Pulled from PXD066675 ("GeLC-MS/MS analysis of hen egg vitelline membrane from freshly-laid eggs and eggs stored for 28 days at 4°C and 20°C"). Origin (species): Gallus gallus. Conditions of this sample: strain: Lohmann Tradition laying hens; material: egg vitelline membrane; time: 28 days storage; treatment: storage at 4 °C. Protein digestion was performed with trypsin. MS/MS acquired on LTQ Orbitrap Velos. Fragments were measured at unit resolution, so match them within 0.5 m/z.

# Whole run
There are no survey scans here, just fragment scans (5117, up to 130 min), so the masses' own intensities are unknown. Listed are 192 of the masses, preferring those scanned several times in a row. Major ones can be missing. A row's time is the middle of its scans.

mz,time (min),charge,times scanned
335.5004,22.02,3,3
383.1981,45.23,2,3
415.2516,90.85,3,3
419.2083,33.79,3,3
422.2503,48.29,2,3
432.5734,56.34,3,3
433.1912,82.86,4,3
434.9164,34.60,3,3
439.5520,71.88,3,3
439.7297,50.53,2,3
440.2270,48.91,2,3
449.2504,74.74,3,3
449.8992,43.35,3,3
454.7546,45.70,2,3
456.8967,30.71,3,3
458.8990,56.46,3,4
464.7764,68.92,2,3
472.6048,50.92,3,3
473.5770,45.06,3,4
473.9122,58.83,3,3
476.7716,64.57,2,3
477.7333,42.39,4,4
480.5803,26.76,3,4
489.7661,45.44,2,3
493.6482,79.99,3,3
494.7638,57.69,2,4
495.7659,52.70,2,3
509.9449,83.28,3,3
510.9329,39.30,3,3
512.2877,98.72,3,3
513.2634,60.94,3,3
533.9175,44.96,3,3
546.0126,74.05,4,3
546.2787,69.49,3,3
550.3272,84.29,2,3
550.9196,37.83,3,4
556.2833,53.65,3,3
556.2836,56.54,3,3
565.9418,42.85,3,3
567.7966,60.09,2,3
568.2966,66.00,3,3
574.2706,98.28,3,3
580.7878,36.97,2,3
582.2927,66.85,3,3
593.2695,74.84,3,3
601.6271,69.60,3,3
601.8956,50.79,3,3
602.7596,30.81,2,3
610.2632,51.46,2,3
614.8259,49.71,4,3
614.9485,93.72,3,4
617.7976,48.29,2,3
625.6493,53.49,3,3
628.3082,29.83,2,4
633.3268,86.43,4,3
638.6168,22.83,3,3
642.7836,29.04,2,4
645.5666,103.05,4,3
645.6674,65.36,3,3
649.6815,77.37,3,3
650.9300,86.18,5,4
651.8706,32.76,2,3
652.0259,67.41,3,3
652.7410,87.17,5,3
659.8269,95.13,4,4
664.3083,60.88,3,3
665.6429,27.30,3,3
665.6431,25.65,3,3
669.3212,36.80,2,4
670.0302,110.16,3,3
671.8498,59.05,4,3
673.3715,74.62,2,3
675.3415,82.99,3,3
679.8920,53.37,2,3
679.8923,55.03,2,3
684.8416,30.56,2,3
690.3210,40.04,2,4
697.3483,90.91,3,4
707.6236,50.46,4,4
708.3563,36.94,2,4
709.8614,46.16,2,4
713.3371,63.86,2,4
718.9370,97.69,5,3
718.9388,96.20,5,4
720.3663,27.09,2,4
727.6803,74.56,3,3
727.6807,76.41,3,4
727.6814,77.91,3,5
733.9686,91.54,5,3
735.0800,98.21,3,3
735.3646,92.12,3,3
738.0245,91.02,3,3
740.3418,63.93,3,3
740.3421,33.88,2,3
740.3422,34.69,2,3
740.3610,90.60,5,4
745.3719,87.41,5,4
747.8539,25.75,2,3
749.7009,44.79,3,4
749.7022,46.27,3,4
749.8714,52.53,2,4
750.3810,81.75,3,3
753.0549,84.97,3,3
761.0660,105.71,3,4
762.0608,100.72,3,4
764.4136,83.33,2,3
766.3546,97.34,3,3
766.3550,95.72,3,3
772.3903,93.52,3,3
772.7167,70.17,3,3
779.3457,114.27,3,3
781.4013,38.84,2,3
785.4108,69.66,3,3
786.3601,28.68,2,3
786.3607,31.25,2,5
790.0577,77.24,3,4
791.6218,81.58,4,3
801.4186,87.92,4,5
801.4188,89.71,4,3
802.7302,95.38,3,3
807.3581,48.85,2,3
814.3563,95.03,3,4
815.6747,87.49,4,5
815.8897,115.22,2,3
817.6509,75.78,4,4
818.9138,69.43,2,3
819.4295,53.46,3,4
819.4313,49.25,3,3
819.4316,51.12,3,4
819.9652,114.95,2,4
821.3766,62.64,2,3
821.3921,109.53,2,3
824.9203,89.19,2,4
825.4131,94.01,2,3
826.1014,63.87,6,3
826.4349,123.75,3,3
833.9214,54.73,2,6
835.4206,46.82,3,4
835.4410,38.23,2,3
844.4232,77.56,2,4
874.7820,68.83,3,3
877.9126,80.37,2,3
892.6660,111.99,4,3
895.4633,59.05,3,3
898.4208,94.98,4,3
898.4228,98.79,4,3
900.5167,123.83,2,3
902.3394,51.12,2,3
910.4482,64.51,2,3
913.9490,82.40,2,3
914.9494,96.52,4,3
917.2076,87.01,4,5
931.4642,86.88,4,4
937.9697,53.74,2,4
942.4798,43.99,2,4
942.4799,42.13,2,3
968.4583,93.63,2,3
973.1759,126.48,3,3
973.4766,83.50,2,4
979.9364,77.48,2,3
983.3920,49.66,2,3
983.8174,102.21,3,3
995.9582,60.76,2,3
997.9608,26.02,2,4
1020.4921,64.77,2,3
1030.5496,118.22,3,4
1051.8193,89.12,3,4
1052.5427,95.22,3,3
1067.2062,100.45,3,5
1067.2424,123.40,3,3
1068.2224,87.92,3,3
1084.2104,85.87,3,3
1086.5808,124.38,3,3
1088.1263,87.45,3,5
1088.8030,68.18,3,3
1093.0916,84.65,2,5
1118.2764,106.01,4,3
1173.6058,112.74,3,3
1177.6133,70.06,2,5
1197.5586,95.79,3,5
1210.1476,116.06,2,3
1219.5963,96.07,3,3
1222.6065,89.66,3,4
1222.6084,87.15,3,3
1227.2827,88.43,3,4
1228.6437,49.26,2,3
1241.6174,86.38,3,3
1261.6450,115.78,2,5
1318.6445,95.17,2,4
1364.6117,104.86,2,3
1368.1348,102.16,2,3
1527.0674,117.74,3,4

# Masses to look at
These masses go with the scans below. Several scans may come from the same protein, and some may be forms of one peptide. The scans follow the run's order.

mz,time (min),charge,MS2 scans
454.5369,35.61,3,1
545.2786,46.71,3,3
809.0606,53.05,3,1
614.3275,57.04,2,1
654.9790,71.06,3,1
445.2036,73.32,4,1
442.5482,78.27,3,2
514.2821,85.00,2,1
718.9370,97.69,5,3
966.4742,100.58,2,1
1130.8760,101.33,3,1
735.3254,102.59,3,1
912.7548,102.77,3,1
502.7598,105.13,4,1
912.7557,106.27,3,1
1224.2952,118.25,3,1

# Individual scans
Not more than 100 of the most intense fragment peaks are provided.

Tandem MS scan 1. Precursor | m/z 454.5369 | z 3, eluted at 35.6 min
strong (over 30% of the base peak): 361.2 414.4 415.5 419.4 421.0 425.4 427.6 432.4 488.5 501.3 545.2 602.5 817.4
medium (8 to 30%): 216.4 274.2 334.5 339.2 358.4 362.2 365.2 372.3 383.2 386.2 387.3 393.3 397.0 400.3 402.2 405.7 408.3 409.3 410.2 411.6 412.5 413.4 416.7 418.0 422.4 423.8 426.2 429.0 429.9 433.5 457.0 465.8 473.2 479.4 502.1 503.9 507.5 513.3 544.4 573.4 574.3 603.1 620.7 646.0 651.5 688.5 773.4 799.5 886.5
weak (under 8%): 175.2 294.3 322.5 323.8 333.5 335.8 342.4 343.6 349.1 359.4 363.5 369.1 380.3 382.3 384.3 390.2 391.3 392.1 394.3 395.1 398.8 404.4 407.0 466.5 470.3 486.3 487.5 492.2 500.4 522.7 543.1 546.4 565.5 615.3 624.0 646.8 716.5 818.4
Ranking: {"LTDC(+57.02)SDTIASVR plus an aluminium ion in place of three protons (+23.958 Da), site not determined": "good"}
From: Olfactomedin-like protein 3 (OLFML3, Q25C36)
Peak assignments:
* 175.2 = y1
* 274.2 = y2
* 323.8 = y6(2+)
* 361.2 = y3
* 362.2 = y3 13C
* 393.3 = y7(2+)
* 409.3 = b7(2+)
* 432.4 = y4
* 433.5 = y4 13C
* 465.8 = b8(2+)
* 501.3 = b9(2+)
* 574.3 = y10(2+)
* 817.4 = b7
* 818.4 = b7 13C

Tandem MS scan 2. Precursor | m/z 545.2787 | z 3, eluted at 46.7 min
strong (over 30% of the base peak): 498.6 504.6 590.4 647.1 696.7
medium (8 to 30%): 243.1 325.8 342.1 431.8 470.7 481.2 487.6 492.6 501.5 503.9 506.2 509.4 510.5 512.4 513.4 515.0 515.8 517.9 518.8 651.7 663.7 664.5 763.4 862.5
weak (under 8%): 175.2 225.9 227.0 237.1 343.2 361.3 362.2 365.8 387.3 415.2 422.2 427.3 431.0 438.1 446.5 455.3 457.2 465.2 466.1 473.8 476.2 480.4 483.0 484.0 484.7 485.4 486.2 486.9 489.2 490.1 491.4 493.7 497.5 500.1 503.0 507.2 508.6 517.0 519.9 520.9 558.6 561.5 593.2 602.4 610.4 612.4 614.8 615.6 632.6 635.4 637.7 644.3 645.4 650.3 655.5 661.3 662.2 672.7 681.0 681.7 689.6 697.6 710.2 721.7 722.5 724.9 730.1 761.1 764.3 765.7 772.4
Ranking: {"NQVLGM(+15.99)LETAEKER": "good"}
From: Olfactomedin-like protein 3 (OLFML3, Q25C36)
Peak assignments:
* 175.2 = y1
* 243.1 = b2
* 342.1 = b3
* 431.8 = y7(2+) or y11(3+)
* 455.3 = b4
* 512.4 = b5
* 590.4 = y10(2+)
* 647.1 = y11(2+)
* 696.7 = y12(2+)
* 772.4 = b7
* 862.5 = y7

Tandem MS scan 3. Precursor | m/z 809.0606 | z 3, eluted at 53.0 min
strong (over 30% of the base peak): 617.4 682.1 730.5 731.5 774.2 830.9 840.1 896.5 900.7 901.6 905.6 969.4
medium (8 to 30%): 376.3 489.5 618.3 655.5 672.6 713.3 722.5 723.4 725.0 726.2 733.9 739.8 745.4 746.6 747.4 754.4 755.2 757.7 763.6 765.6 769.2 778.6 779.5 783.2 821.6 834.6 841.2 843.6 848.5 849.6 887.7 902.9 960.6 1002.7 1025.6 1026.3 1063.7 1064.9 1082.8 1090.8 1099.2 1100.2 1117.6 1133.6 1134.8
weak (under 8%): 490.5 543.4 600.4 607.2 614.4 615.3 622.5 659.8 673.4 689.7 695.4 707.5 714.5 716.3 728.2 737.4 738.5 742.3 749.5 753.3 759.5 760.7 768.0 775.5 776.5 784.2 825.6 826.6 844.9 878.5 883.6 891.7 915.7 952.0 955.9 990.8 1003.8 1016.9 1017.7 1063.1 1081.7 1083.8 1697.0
Ranking: {"TQATNRNTDGSTDYGILQINSR": "firm"}
From: Lysozyme C (LYZ, P00698)
Peak assignments:
* 376.3 = y3
* 489.5 = y4
* 490.5 = y4 13C
* 600.4 = y5-NH3
* 617.4 = y5
* 618.3 = y5 13C
* 655.5 = b6-NH3
* 672.6 = b6
* 682.1 = b13(2+)
* 730.5 = y6
* 731.5 = y6 13C
* 754.4 = b14-H2O(2+)
* 763.6 = b14(2+)
* 783.2 = b15-H2O(2+)
* 825.6 = y7-H2O
* 843.6 = y7
* 848.5 = b16(2+)
* 883.6 = y8-NH3
* 887.7 = b8
* 900.7 = y8
* 901.6 = y8 13C
* 955.9 = y17(2+)
* 969.4 = b18(2+)
* 1002.7 = b9
* 1003.8 = b9 13C
* 1025.6 = b19(2+)
* 1063.1 = y19(2+)
* 1063.7 = y9
* 1064.9 = y9 13C
* 1082.8 = b20(2+)

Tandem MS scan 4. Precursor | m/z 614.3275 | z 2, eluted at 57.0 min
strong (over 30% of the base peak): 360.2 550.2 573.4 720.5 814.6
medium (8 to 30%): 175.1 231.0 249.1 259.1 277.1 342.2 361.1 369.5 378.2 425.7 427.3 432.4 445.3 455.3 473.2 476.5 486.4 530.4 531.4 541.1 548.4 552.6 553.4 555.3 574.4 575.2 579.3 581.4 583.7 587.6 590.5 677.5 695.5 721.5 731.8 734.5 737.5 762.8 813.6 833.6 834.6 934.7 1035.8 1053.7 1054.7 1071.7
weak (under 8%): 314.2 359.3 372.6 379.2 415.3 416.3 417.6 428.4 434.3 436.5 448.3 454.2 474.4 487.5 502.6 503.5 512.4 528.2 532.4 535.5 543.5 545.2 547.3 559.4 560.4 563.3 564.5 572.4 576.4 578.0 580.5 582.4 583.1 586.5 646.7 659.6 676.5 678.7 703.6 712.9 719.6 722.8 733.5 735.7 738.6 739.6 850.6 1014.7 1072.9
Ranking: {"EFTLFSATRR": "firm"}
From: Olfactomedin-like protein 3 (OLFML3, Q25C36)
Peak assignments:
* 175.1 = y1
* 249.1 = a2
* 259.1 = b2-H2O
* 277.1 = b2
* 314.2 = y2-NH3
* 360.2 = b3-H2O
* 361.1 = b3-H2O 13C
* 369.5 = y6(2+)
* 378.2 = b3
* 415.3 = y3-NH3
* 425.7 = y7(2+)
* 432.4 = y3
* 473.2 = b4-H2O
* 474.4 = b4-H2O 13C
* 476.5 = y8(2+)
* 503.5 = y4
* 550.2 = y9(2+)
* 572.4 = y5-H2O
* 590.5 = y5
* 737.5 = y6
* 738.6 = y6 13C
* 850.6 = y7
* 1053.7 = b9
* 1054.7 = b9 13C

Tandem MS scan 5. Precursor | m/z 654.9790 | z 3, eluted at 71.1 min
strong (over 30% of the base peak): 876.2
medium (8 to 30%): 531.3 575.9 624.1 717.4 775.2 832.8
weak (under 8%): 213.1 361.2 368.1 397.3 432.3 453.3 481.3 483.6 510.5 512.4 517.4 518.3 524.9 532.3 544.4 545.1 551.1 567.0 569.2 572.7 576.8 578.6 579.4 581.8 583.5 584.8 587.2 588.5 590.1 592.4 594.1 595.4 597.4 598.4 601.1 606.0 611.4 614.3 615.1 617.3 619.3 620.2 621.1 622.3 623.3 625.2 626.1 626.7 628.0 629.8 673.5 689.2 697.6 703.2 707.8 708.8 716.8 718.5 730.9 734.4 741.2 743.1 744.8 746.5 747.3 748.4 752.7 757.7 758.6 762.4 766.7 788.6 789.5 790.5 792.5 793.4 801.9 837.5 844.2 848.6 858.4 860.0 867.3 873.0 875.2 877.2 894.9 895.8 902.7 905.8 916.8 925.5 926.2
Ranking: {"IVSDGNGM(+15.99)NAWVAWRN(+0.98)R": "speculative", "IVSDGNGM(+15.99)N(+0.98)AWVAWRNR": "speculative", "IVSDGN(+0.98)GM(+15.99)NAWVAWRNR": "speculative"}
From: Lysozyme C (LYZ, P00698)
Peak assignments, assuming the first:
* 213.1 = b2
* 746.5 = y12(2+)
* 775.2 = y13(2+)
* 832.8 = y14(2+)
* 876.2 = y15(2+)
* 894.9 = b16(2+)
* 925.5 = y16(2+)

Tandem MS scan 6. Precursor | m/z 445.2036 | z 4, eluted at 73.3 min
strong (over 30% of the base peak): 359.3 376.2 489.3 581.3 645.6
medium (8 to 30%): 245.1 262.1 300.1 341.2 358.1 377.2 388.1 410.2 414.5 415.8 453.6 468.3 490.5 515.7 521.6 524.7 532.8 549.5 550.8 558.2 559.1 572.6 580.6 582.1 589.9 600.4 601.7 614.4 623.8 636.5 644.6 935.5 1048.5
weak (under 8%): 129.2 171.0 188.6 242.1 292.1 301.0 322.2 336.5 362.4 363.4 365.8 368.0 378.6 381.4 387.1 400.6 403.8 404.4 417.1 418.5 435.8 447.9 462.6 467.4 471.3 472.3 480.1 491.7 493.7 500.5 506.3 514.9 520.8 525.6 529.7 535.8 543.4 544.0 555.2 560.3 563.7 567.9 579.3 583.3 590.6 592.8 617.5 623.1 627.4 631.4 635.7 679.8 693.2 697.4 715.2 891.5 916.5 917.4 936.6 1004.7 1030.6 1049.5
Ranking: no peptide assigned

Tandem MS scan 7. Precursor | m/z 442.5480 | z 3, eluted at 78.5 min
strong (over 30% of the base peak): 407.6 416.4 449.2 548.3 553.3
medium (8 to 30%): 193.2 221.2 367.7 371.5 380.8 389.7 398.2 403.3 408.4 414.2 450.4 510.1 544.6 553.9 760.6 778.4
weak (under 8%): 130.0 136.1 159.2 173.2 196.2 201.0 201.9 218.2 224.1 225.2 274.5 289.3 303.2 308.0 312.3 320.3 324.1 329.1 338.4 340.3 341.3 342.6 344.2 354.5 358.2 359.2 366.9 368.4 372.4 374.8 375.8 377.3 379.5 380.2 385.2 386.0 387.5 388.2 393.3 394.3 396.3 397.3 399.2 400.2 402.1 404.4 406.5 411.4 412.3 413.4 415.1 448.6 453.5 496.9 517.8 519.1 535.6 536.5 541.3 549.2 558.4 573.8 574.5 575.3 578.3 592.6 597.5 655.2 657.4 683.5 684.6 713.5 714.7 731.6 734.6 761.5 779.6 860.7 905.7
Ranking: {"GYSLGNWVC(+57.02)AAK": "firm"}
From: Lysozyme C (LYZ, P00698)
Peak assignments:
* 136.1 = immonium Y
* 193.2 = a2
* 218.2 = y2
* 221.2 = b2
* 289.3 = y3
* 367.7 = y6(2+)
* 380.8 = b7-H2O(2+)
* 389.7 = b7(2+)
* 403.3 = b4-H2O
* 404.4 = b4-H2O 13C
* 449.2 = y4
* 450.4 = y4 13C
* 510.1 = y9(2+)
* 548.3 = y5
* 549.2 = y5 13C
* 553.3 = y10(2+)
* 778.4 = b7
* 779.6 = b7 13C

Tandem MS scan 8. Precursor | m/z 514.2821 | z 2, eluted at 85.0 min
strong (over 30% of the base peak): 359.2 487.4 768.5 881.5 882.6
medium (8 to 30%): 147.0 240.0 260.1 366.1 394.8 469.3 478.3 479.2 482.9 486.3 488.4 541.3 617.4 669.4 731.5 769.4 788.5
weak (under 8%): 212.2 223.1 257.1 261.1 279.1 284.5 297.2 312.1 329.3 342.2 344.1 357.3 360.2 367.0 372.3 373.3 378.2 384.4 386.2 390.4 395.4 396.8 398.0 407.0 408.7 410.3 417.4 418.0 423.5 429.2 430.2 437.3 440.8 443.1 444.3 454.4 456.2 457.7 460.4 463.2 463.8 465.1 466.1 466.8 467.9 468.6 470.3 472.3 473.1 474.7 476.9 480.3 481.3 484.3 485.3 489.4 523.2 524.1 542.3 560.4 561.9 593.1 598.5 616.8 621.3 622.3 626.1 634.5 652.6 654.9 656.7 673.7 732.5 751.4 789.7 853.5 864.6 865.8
Ranking: {"(-17.03)-QQGPFQVIK": "firm"}
From: Olfactomedin-like protein 3 (OLFML3, Q25C36)
Peak assignments:
* 147.0 = y1
* 212.2 = a2
* 223.1 = b2-NH3
* 240.0 = b2
* 260.1 = y2
* 279.1 = b3-H2O
* 297.2 = b3
* 359.2 = y3
* 360.2 = y3 13C
* 394.8 = y7(2+)
* 487.4 = y4
* 488.4 = y4 13C
* 541.3 = b5
* 542.3 = b5 13C
* 617.4 = y5-NH3
* 634.5 = y5
* 669.4 = b6
* 731.5 = y6
* 732.5 = y6 13C
* 768.5 = b7
* 769.4 = b7 13C
* 788.5 = y7
* 789.7 = y7 13C
* 881.5 = b8
* 882.6 = b8 13C

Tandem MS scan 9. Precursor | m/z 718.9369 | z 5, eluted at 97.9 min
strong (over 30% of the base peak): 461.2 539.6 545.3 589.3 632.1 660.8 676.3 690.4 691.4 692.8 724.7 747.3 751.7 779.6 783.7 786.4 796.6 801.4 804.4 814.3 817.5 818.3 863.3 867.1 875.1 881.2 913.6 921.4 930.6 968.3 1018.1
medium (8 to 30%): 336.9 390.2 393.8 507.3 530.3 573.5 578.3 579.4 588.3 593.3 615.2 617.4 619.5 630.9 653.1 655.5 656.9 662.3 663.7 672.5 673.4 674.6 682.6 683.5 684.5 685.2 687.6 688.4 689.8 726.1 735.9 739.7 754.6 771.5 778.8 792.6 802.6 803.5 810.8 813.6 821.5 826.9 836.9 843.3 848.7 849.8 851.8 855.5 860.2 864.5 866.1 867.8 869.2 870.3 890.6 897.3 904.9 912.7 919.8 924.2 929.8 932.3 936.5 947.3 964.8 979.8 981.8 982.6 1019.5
Ranking: {"HGLDNYRGYSLGNWVC(+57.02)AAKFESNFNTQATNR": "firm"}
From: Lysozyme C (LYZ, P00698)
Peak assignments:
* 390.2 = y3
* 461.2 = y4
* 589.3 = y5
* 690.4 = y6
* 804.4 = y7
* 817.5 = b14(2+)
* 867.1 = b15(2+)
* 913.6 = b8
* 979.8 = y17(2+)
* 982.6 = b17(2+)
* 1018.1 = b18(2+)

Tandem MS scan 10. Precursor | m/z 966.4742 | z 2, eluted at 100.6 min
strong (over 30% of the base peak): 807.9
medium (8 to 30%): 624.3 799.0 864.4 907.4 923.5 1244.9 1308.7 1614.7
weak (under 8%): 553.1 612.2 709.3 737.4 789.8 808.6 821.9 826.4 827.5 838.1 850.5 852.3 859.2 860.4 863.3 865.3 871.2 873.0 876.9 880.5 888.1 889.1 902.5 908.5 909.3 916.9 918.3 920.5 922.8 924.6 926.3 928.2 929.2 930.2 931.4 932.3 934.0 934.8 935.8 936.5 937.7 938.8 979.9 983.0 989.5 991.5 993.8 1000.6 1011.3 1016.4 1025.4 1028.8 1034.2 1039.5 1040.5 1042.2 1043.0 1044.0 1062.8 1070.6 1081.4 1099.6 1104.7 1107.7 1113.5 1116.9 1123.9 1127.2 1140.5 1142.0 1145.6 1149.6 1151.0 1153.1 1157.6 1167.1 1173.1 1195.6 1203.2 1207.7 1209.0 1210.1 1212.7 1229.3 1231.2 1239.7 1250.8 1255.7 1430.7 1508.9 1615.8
Ranking: {"GFIPSGESSYGLLAENYK": "firm"}
From: Latent-transforming growth factor beta-binding protein 1 (LTBP1, A0A8V0XPE8)
Peak assignments:
* 624.3 = y5
* 737.4 = y6
* 799.0 = y15-H2O(2+)
* 807.9 = y15(2+)
* 850.5 = y7
* 864.4 = y16(2+)
* 907.4 = y8
* 908.5 = y8 13C
* 1025.4 = b10
* 1070.6 = y9
* 1157.6 = y10
* 1195.6 = b12
* 1308.7 = b13
* 1430.7 = y13
* 1614.7 = y15
* 1615.8 = y15 13C

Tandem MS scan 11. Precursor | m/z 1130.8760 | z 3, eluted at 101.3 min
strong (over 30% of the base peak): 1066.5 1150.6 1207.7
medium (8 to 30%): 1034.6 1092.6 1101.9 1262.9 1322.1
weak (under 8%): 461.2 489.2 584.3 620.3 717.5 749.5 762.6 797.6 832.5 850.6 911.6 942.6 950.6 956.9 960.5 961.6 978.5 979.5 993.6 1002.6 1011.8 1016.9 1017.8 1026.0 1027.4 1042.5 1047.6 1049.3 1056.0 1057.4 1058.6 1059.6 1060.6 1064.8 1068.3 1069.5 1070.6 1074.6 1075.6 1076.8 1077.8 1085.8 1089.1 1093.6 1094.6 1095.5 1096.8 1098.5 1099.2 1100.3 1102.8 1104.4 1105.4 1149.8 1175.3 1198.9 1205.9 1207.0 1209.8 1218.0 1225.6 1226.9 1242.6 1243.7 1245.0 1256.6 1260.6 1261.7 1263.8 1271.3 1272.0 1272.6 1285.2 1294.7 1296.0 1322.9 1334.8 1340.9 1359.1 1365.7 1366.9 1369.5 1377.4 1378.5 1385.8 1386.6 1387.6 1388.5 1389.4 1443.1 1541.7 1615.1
Ranking: {"EVDYLETQNPAPPC(+57.02)VEVDEVLM(+15.99)EKQAATAK": "firm"}
From: Olfactomedin-like protein 3 (OLFML3, Q25C36)
Peak assignments:
* 620.3 = b5
* 832.5 = b7-H2O
* 850.6 = b7
* 978.5 = b8
* 979.5 = b8 13C
* 1066.5 = y19(2+)
* 1074.6 = b9-H2O
* 1075.6 = b9-NH3
* 1092.6 = b9
* 1101.9 = y20(2+)
* 1242.6 = b11-H2O
* 1243.7 = b11-NH3
* 1260.6 = b11
* 1261.7 = b11 13C
* 1271.3 = y23(2+)
* 1322.1 = y24(2+)
* 1334.8 = y12

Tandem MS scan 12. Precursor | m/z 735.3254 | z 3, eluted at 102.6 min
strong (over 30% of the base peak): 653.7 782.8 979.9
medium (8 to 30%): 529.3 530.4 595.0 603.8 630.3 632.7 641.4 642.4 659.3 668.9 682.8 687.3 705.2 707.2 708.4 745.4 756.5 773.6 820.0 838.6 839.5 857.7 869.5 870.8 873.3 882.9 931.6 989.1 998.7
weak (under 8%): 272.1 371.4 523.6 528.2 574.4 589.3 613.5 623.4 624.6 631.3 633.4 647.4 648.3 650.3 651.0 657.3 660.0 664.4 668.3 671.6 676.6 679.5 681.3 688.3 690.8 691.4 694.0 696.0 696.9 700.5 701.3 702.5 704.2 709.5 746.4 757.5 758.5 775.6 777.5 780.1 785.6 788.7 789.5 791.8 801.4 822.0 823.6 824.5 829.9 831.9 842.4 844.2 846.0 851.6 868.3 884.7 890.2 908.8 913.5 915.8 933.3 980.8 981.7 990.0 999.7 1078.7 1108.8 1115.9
Ranking: {"LDPDSLDIEQM(+15.99)WDTPC(+57.02)PR": "firm"}
From: Olfactomedin-like protein 3 (OLFML3, Q25C36)
Peak assignments:
* 529.3 = y4
* 595.0 = y9-H2O(2+)
* 603.8 = y9(2+)
* 623.4 = b6-H2O
* 630.3 = y5
* 631.3 = y5 13C
* 641.4 = b6
* 642.4 = b6 13C
* 745.4 = y6
* 746.4 = y6 13C
* 756.5 = b7
* 757.5 = b7 13C
* 773.6 = y12-H2O(2+)
* 838.6 = b14(2+)
* 869.5 = b8
* 913.5 = y7-H2O
* 931.6 = y7 or y15-NH3(2+)
* 979.9 = y16-H2O(2+) or y16-NH3(2+)

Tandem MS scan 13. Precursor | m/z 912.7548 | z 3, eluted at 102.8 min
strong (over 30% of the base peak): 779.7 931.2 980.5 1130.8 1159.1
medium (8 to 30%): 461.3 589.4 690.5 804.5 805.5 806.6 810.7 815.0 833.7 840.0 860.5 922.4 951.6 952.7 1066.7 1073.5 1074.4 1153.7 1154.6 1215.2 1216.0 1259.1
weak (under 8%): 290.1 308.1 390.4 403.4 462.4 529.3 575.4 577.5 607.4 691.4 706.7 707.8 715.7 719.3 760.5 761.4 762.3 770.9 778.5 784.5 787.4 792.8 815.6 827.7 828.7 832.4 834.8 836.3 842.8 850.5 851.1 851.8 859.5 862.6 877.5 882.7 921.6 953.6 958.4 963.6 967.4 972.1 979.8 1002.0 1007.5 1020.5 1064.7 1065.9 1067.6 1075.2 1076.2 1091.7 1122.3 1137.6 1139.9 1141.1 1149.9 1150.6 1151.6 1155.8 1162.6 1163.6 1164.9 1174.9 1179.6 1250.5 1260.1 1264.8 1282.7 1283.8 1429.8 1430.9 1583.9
Against scan 9, the neutral mass is about 854.41 Da lighter. Recurring here: scan 9's y3, y4, y5, y6 and y7.
Ranking: {"GYSLGNWVC(+57.02)AAKFESN(+0.98)FNTQATNR": "fair", "GYSLGNWVC(+57.02)AAKFESNFN(+0.98)TQATNR": "speculative"}
From: Lysozyme C (LYZ, P00698)
Peak assignments, assuming the first:
* 390.4 = y3
* 461.3 = y4
* 462.4 = y4 13C
* 575.4 = b6-NH3
* 589.4 = y5
* 690.5 = y6
* 691.4 = y6 13C
* 760.5 = b7-H2O
* 761.4 = b7-NH3
* 778.5 = b7
* 779.7 = y13(2+)
* 804.5 = y7
* 810.7 = y21(3+)
* 815.0 = y14(2+)
* 850.5 = y15(2+)
* 859.5 = b8-H2O
* 860.5 = b8-NH3
* 877.5 = b8
* 951.6 = y8
* 1020.5 = b9-NH3
* 1066.7 = y9
* 1067.6 = y9 13C
* 1073.5 = y18(2+)
* 1153.7 = y10
* 1154.6 = y10 13C
* 1162.6 = b11-NH3
* 1179.6 = b11
* 1215.2 = y21(2+)
* 1259.1 = y22(2+)
* 1264.8 = y11-H2O
* 1282.7 = y11
* 1283.8 = y11 13C
* 1429.8 = y12
* 1430.9 = y12 13C
* 1583.9 = b14

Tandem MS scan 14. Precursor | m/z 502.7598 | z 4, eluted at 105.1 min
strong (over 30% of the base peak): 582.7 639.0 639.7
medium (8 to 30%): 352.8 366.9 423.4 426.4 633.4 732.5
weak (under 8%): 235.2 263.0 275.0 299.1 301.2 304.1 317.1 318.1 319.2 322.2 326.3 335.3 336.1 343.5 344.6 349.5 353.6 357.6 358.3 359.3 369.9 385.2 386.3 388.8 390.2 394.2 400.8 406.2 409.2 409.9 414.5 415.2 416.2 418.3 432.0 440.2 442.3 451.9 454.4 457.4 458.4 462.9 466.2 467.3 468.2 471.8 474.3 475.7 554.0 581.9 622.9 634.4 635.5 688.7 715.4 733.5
Ranking: {"DFKNQVLGMLETAEKER": "firm"}
From: Olfactomedin-like protein 3 (OLFML3, Q25C36)
Peak assignments:
* 235.2 = a2
* 366.9 = b6(2+)
* 423.4 = b7(2+)
* 426.4 = y11(3+)
* 554.0 = y9(2+)
* 582.7 = y10(2+)
* 633.4 = b5
* 634.4 = b5 13C
* 639.0 = y11(2+)
* 732.5 = b6

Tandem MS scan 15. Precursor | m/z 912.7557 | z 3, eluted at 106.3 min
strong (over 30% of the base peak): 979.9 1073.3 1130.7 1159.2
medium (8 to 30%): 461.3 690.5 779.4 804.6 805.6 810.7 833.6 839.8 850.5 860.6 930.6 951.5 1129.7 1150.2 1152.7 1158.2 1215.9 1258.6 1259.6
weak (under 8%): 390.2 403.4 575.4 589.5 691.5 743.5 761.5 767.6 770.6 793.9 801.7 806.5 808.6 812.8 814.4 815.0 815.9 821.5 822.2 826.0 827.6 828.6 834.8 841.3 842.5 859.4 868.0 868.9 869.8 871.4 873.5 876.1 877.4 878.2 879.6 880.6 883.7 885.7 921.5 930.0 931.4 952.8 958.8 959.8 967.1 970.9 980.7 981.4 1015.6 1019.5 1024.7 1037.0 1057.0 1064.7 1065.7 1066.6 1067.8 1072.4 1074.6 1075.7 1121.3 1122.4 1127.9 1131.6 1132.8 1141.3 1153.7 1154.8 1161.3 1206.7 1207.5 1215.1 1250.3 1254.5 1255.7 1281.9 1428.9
Compared with scan 9, the neutral mass is about 854.40 Da lighter. Recurring here: that scan's y4, y5, y6, y7 and y17(2+).
Ranking: {"GYSLGNWVC(+57.02)AAKFESN(+0.98)FNTQATNR": "good"}
From: Lysozyme C (LYZ, P00698)
Peak assignments:
* 461.3 = y4
* 589.5 = y5
* 690.5 = y6
* 691.5 = y6 13C
* 779.4 = y13(2+)
* 804.6 = y7
* 805.6 = y7 13C
* 810.7 = y21(3+)
* 839.8 = y22(3+)
* 850.5 = y15(2+)
* 860.6 = b8-NH3
* 877.4 = b8
* 930.6 = y16(2+)
* 951.5 = y8
* 979.9 = y17(2+)
* 1073.3 = y18(2+)
* 1129.7 = b20-H2O(2+)
* 1258.6 = y22(2+)

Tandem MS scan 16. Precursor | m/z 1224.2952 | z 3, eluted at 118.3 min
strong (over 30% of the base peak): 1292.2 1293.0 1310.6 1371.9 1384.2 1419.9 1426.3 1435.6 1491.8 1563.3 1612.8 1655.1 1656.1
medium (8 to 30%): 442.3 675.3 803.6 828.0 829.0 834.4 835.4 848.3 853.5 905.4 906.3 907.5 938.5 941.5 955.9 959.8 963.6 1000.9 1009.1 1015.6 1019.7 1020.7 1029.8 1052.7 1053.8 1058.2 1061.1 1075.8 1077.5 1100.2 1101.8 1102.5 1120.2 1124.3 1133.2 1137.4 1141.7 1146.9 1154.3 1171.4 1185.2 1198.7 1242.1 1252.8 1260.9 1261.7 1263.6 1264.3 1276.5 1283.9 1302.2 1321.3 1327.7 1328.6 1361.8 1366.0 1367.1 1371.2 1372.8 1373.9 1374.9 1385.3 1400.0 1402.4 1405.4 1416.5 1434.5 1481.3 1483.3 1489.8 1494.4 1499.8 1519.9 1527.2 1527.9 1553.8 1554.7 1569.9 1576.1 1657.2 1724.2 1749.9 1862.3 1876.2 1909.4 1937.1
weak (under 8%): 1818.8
Ranking: {"FSTLVAAIQSAGLMENLNRPGTFTVFAPTNEAFR": "good"}
From: Transforming growth factor-beta-induced protein ig-h3 (O42390)
Peak assignments:
* 803.6 = b8
* 834.4 = y7
* 835.4 = y7 13C
* 905.4 = y8
* 906.3 = y16(2+)
* 1009.1 = b19(2+)
* 1019.7 = y18(2+)
* 1052.7 = y9
* 1053.8 = y9 13C
* 1146.9 = b12
* 1252.8 = y11
* 1260.9 = b24(2+)
* 1310.6 = b25(2+)
* 1400.0 = y12
* 1519.9 = b15
* 1527.2 = y28(2+)
* 1655.1 = y15
* 1656.1 = y15 13C

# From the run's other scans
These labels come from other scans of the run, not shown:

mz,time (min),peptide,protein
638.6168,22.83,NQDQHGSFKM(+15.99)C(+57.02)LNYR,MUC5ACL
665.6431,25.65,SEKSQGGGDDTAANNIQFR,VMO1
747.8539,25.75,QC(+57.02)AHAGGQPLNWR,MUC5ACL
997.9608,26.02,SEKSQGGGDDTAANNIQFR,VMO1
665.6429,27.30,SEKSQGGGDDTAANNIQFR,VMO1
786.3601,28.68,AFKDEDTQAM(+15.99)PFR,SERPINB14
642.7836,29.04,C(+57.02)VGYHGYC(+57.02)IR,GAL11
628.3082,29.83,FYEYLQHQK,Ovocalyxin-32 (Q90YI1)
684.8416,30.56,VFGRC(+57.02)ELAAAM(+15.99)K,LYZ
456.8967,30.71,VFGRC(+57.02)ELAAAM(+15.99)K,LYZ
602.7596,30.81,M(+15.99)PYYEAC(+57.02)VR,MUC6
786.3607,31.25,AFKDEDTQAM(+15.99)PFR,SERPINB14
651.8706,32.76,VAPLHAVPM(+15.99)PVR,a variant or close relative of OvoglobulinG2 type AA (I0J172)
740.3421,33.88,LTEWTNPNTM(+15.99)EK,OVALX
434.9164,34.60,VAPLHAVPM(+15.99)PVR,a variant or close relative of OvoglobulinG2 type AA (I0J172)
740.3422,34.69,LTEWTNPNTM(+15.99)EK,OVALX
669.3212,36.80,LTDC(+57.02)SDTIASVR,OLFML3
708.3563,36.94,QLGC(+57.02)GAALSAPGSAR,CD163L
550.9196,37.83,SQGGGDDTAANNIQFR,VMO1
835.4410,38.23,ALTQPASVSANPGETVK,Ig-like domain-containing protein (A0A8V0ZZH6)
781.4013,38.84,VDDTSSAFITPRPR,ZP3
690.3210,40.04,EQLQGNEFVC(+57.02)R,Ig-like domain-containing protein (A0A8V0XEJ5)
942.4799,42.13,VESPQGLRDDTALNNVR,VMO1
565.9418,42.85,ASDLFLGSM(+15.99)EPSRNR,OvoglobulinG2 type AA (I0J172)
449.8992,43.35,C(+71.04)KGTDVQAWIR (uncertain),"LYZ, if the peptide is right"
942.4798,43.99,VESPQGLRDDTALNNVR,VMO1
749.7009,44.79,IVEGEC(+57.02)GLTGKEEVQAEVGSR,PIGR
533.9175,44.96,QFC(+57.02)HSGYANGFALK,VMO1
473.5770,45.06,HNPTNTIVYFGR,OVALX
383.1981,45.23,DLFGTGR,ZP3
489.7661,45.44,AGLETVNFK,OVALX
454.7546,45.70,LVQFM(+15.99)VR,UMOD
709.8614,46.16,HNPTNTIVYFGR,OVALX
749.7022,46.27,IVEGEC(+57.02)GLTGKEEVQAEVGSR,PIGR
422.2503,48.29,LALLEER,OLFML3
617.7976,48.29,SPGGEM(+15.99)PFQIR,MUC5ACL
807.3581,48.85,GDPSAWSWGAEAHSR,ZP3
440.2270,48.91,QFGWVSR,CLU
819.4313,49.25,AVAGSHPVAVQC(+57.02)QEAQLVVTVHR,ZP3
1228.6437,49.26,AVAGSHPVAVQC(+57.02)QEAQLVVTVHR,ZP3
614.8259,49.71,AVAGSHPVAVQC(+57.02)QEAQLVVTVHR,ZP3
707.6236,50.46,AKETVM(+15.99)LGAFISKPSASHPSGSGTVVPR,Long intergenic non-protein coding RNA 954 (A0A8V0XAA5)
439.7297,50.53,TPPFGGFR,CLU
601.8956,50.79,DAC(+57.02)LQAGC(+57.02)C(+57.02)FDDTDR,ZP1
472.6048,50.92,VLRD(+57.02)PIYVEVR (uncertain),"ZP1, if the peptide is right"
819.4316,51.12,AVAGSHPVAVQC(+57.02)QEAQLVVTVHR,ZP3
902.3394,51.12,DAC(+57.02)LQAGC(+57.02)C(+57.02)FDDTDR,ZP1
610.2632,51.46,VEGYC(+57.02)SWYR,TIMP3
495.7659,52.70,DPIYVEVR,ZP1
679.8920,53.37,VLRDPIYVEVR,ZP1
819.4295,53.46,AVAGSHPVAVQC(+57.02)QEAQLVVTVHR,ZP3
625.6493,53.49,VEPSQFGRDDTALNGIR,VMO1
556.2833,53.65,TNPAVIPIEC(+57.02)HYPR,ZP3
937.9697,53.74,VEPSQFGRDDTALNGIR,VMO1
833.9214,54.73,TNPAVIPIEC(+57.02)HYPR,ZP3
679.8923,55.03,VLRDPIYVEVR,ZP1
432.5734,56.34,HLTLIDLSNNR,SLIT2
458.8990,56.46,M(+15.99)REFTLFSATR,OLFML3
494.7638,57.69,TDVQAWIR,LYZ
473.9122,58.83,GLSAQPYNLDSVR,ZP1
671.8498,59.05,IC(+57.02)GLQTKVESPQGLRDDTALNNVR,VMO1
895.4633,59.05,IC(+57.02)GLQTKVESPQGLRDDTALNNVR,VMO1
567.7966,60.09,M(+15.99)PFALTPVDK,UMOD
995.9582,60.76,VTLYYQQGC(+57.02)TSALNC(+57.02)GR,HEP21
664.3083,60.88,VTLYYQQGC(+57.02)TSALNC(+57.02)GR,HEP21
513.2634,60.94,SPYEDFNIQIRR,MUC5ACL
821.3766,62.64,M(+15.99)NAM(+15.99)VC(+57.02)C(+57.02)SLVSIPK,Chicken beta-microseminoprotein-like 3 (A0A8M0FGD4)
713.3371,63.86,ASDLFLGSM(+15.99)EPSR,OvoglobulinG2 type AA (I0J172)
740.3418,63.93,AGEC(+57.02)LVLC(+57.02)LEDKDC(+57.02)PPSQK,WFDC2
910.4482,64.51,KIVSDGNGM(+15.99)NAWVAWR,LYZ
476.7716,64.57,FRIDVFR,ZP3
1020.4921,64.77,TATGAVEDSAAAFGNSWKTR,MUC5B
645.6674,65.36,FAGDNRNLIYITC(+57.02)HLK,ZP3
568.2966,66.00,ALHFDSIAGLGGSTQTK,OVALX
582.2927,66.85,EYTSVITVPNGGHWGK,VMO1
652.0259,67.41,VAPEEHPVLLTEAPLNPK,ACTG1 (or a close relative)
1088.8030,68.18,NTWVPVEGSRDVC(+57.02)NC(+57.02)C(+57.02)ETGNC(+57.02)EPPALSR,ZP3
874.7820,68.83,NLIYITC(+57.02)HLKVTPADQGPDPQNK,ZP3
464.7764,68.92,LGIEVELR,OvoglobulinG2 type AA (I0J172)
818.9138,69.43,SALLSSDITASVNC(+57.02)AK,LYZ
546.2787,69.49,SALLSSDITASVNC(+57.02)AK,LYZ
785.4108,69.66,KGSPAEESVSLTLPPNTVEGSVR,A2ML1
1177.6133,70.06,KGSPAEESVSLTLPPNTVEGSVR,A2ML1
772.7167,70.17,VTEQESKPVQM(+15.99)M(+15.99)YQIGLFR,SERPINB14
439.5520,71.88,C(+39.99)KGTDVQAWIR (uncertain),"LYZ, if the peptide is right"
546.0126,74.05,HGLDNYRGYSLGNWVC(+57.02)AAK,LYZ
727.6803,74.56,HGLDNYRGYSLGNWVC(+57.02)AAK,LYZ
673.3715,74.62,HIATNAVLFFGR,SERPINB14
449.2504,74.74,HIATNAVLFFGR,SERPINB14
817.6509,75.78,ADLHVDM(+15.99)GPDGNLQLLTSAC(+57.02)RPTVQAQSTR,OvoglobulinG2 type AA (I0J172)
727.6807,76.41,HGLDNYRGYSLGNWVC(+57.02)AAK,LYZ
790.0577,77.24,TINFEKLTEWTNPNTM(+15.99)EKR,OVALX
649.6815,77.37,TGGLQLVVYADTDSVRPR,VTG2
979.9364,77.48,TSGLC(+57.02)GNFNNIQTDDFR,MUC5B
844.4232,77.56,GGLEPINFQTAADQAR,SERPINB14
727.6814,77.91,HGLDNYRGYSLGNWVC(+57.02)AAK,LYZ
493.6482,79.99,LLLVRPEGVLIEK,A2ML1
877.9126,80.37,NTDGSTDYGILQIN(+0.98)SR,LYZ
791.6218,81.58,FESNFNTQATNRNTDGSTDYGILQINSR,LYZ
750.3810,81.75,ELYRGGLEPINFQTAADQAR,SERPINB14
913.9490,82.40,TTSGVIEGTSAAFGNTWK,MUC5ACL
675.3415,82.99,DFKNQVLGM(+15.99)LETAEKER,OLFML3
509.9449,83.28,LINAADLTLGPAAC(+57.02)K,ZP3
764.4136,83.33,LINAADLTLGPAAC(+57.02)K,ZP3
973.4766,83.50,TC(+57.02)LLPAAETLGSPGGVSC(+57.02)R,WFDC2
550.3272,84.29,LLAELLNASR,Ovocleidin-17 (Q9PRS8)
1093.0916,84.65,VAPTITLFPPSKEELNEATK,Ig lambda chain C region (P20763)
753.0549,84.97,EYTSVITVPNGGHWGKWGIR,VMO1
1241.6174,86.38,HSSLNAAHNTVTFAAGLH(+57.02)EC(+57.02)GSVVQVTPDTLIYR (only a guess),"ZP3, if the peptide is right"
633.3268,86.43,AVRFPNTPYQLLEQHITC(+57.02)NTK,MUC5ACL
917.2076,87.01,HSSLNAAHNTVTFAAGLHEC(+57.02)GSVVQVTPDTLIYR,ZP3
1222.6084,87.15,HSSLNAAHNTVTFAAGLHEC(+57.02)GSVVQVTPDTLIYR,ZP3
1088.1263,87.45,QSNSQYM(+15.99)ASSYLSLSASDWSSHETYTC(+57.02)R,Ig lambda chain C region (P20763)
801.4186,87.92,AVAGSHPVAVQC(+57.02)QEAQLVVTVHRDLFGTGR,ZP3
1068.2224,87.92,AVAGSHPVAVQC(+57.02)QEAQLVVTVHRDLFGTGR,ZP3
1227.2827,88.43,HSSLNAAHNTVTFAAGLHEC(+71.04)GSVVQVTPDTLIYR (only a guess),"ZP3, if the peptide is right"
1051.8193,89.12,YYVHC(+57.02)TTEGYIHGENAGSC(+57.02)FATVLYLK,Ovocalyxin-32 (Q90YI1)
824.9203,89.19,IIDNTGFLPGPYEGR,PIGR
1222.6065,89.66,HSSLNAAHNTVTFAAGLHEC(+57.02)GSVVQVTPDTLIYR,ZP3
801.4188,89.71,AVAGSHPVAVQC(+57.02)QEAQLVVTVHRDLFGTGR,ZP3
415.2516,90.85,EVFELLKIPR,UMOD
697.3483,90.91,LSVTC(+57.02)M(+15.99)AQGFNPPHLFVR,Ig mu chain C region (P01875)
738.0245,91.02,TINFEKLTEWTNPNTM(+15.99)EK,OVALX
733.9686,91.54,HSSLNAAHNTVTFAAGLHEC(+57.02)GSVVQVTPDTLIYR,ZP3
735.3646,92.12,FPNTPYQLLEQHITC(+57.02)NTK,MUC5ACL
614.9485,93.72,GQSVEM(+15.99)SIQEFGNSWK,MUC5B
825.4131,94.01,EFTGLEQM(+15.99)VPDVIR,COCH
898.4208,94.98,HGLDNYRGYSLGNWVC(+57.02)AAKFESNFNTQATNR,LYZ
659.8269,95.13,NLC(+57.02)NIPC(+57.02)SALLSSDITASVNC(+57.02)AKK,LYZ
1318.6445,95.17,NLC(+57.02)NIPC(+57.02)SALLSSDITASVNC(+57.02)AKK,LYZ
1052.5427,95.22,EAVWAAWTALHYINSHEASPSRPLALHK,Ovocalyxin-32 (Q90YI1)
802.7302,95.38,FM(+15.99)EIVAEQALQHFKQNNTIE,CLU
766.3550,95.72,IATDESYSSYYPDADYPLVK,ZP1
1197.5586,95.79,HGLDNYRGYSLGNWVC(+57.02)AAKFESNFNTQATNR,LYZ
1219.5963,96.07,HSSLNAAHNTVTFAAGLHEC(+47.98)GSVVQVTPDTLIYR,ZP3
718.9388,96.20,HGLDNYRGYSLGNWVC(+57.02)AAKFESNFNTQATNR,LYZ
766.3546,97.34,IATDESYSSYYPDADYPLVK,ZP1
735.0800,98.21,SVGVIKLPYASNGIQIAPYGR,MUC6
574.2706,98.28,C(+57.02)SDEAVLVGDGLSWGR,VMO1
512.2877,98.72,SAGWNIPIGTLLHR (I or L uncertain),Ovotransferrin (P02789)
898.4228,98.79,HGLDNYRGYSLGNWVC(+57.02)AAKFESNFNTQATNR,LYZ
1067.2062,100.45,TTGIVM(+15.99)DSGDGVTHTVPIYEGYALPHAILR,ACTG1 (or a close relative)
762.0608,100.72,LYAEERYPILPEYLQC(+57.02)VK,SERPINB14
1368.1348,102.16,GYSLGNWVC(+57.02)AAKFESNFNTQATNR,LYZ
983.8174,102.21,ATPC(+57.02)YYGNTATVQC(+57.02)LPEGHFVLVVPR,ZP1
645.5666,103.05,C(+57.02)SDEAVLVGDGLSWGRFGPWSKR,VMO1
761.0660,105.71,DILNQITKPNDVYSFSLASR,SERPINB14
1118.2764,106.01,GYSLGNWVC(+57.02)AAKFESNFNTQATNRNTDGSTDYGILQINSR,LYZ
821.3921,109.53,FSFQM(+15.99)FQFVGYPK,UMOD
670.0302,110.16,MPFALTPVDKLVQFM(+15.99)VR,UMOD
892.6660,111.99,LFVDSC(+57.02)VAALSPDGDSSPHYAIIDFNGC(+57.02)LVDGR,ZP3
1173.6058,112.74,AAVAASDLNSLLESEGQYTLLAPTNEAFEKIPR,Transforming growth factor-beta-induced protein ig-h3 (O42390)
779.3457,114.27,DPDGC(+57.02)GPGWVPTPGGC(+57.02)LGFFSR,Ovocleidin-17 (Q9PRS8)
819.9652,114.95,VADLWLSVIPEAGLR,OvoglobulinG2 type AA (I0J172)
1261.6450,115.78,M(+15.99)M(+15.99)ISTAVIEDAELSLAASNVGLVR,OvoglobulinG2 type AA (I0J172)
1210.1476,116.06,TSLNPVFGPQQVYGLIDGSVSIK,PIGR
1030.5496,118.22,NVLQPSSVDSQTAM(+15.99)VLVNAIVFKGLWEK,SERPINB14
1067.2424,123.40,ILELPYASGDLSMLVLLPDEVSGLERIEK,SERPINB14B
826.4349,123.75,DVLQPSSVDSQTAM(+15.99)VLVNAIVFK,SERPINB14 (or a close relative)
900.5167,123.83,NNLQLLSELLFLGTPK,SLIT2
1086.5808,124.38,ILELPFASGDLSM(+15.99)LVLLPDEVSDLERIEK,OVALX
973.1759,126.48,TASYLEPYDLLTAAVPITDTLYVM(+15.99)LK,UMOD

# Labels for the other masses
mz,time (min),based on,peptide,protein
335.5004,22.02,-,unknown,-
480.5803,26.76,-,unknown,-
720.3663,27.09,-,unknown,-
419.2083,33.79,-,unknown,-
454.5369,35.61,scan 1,LTDC(+57.02)SDTIASVR with an aluminium ion in place of three protons (+23.958 Da); the site is not settled,OLFML3
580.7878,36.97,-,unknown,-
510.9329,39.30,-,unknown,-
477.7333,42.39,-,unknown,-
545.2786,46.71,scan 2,NQVLGM(+15.99)LETAEKER,OLFML3
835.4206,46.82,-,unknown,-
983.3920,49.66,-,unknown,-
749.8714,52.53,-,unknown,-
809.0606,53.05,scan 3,TQATNRNTDGSTDYGILQINSR,LYZ
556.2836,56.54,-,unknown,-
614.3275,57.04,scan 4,EFTLFSATRR,OLFML3
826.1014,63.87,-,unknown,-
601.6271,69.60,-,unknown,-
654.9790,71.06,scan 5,IVSDGNGM(+15.99)NAWVAWRN(+0.98)R (site uncertain),LYZ
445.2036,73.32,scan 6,unknown,-
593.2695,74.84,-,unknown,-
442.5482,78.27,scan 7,GYSLGNWVC(+57.02)AAK,LYZ
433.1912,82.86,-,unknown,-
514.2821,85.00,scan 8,(-17.03)-QQGPFQVIK,OLFML3
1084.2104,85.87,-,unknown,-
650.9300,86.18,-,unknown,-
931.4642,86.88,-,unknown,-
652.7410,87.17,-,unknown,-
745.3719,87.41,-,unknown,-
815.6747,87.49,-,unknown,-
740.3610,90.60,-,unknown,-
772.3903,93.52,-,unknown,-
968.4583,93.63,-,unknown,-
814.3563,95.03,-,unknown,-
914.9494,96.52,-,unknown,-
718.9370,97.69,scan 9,HGLDNYRGYSLGNWVC(+57.02)AAKFESNFNTQATNR,LYZ
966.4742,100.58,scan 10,GFIPSGESSYGLLAENYK,LTBP1
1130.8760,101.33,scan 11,EVDYLETQNPAPPC(+57.02)VEVDEVLM(+15.99)EKQAATAK,OLFML3
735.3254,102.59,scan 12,LDPDSLDIEQM(+15.99)WDTPC(+57.02)PR,OLFML3
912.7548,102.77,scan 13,GYSLGNWVC(+57.02)AAKFESN(+0.98)FNTQATNR (site uncertain),LYZ
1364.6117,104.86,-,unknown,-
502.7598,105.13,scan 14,DFKNQVLGMLETAEKER,OLFML3
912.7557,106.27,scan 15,GYSLGNWVC(+57.02)AAKFESN(+0.98)FNTQATNR,LYZ
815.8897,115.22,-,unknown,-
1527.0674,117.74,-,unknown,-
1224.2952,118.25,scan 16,FSTLVAAIQSAGLMENLNRPGTFTVFAPTNEAFR,Transforming growth factor-beta-induced protein ig-h3 (O42390)

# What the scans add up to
- Scans 1, 2, 4, 8, 11, 12 and 14: 7 peptides of Olfactomedin-like protein 3 (OLFML3, Q25C36). These scans cover residues 55-71, 91-120, 130-141, 186-195, 222-230 and 288-305 of its 392 residues.
- Scans 3, 5, 7, 9, 13 and 15: 5 peptides of Lysozyme C (LYZ, P00698). These scans cover residues 33-79 and 116-132 of its 147 residues.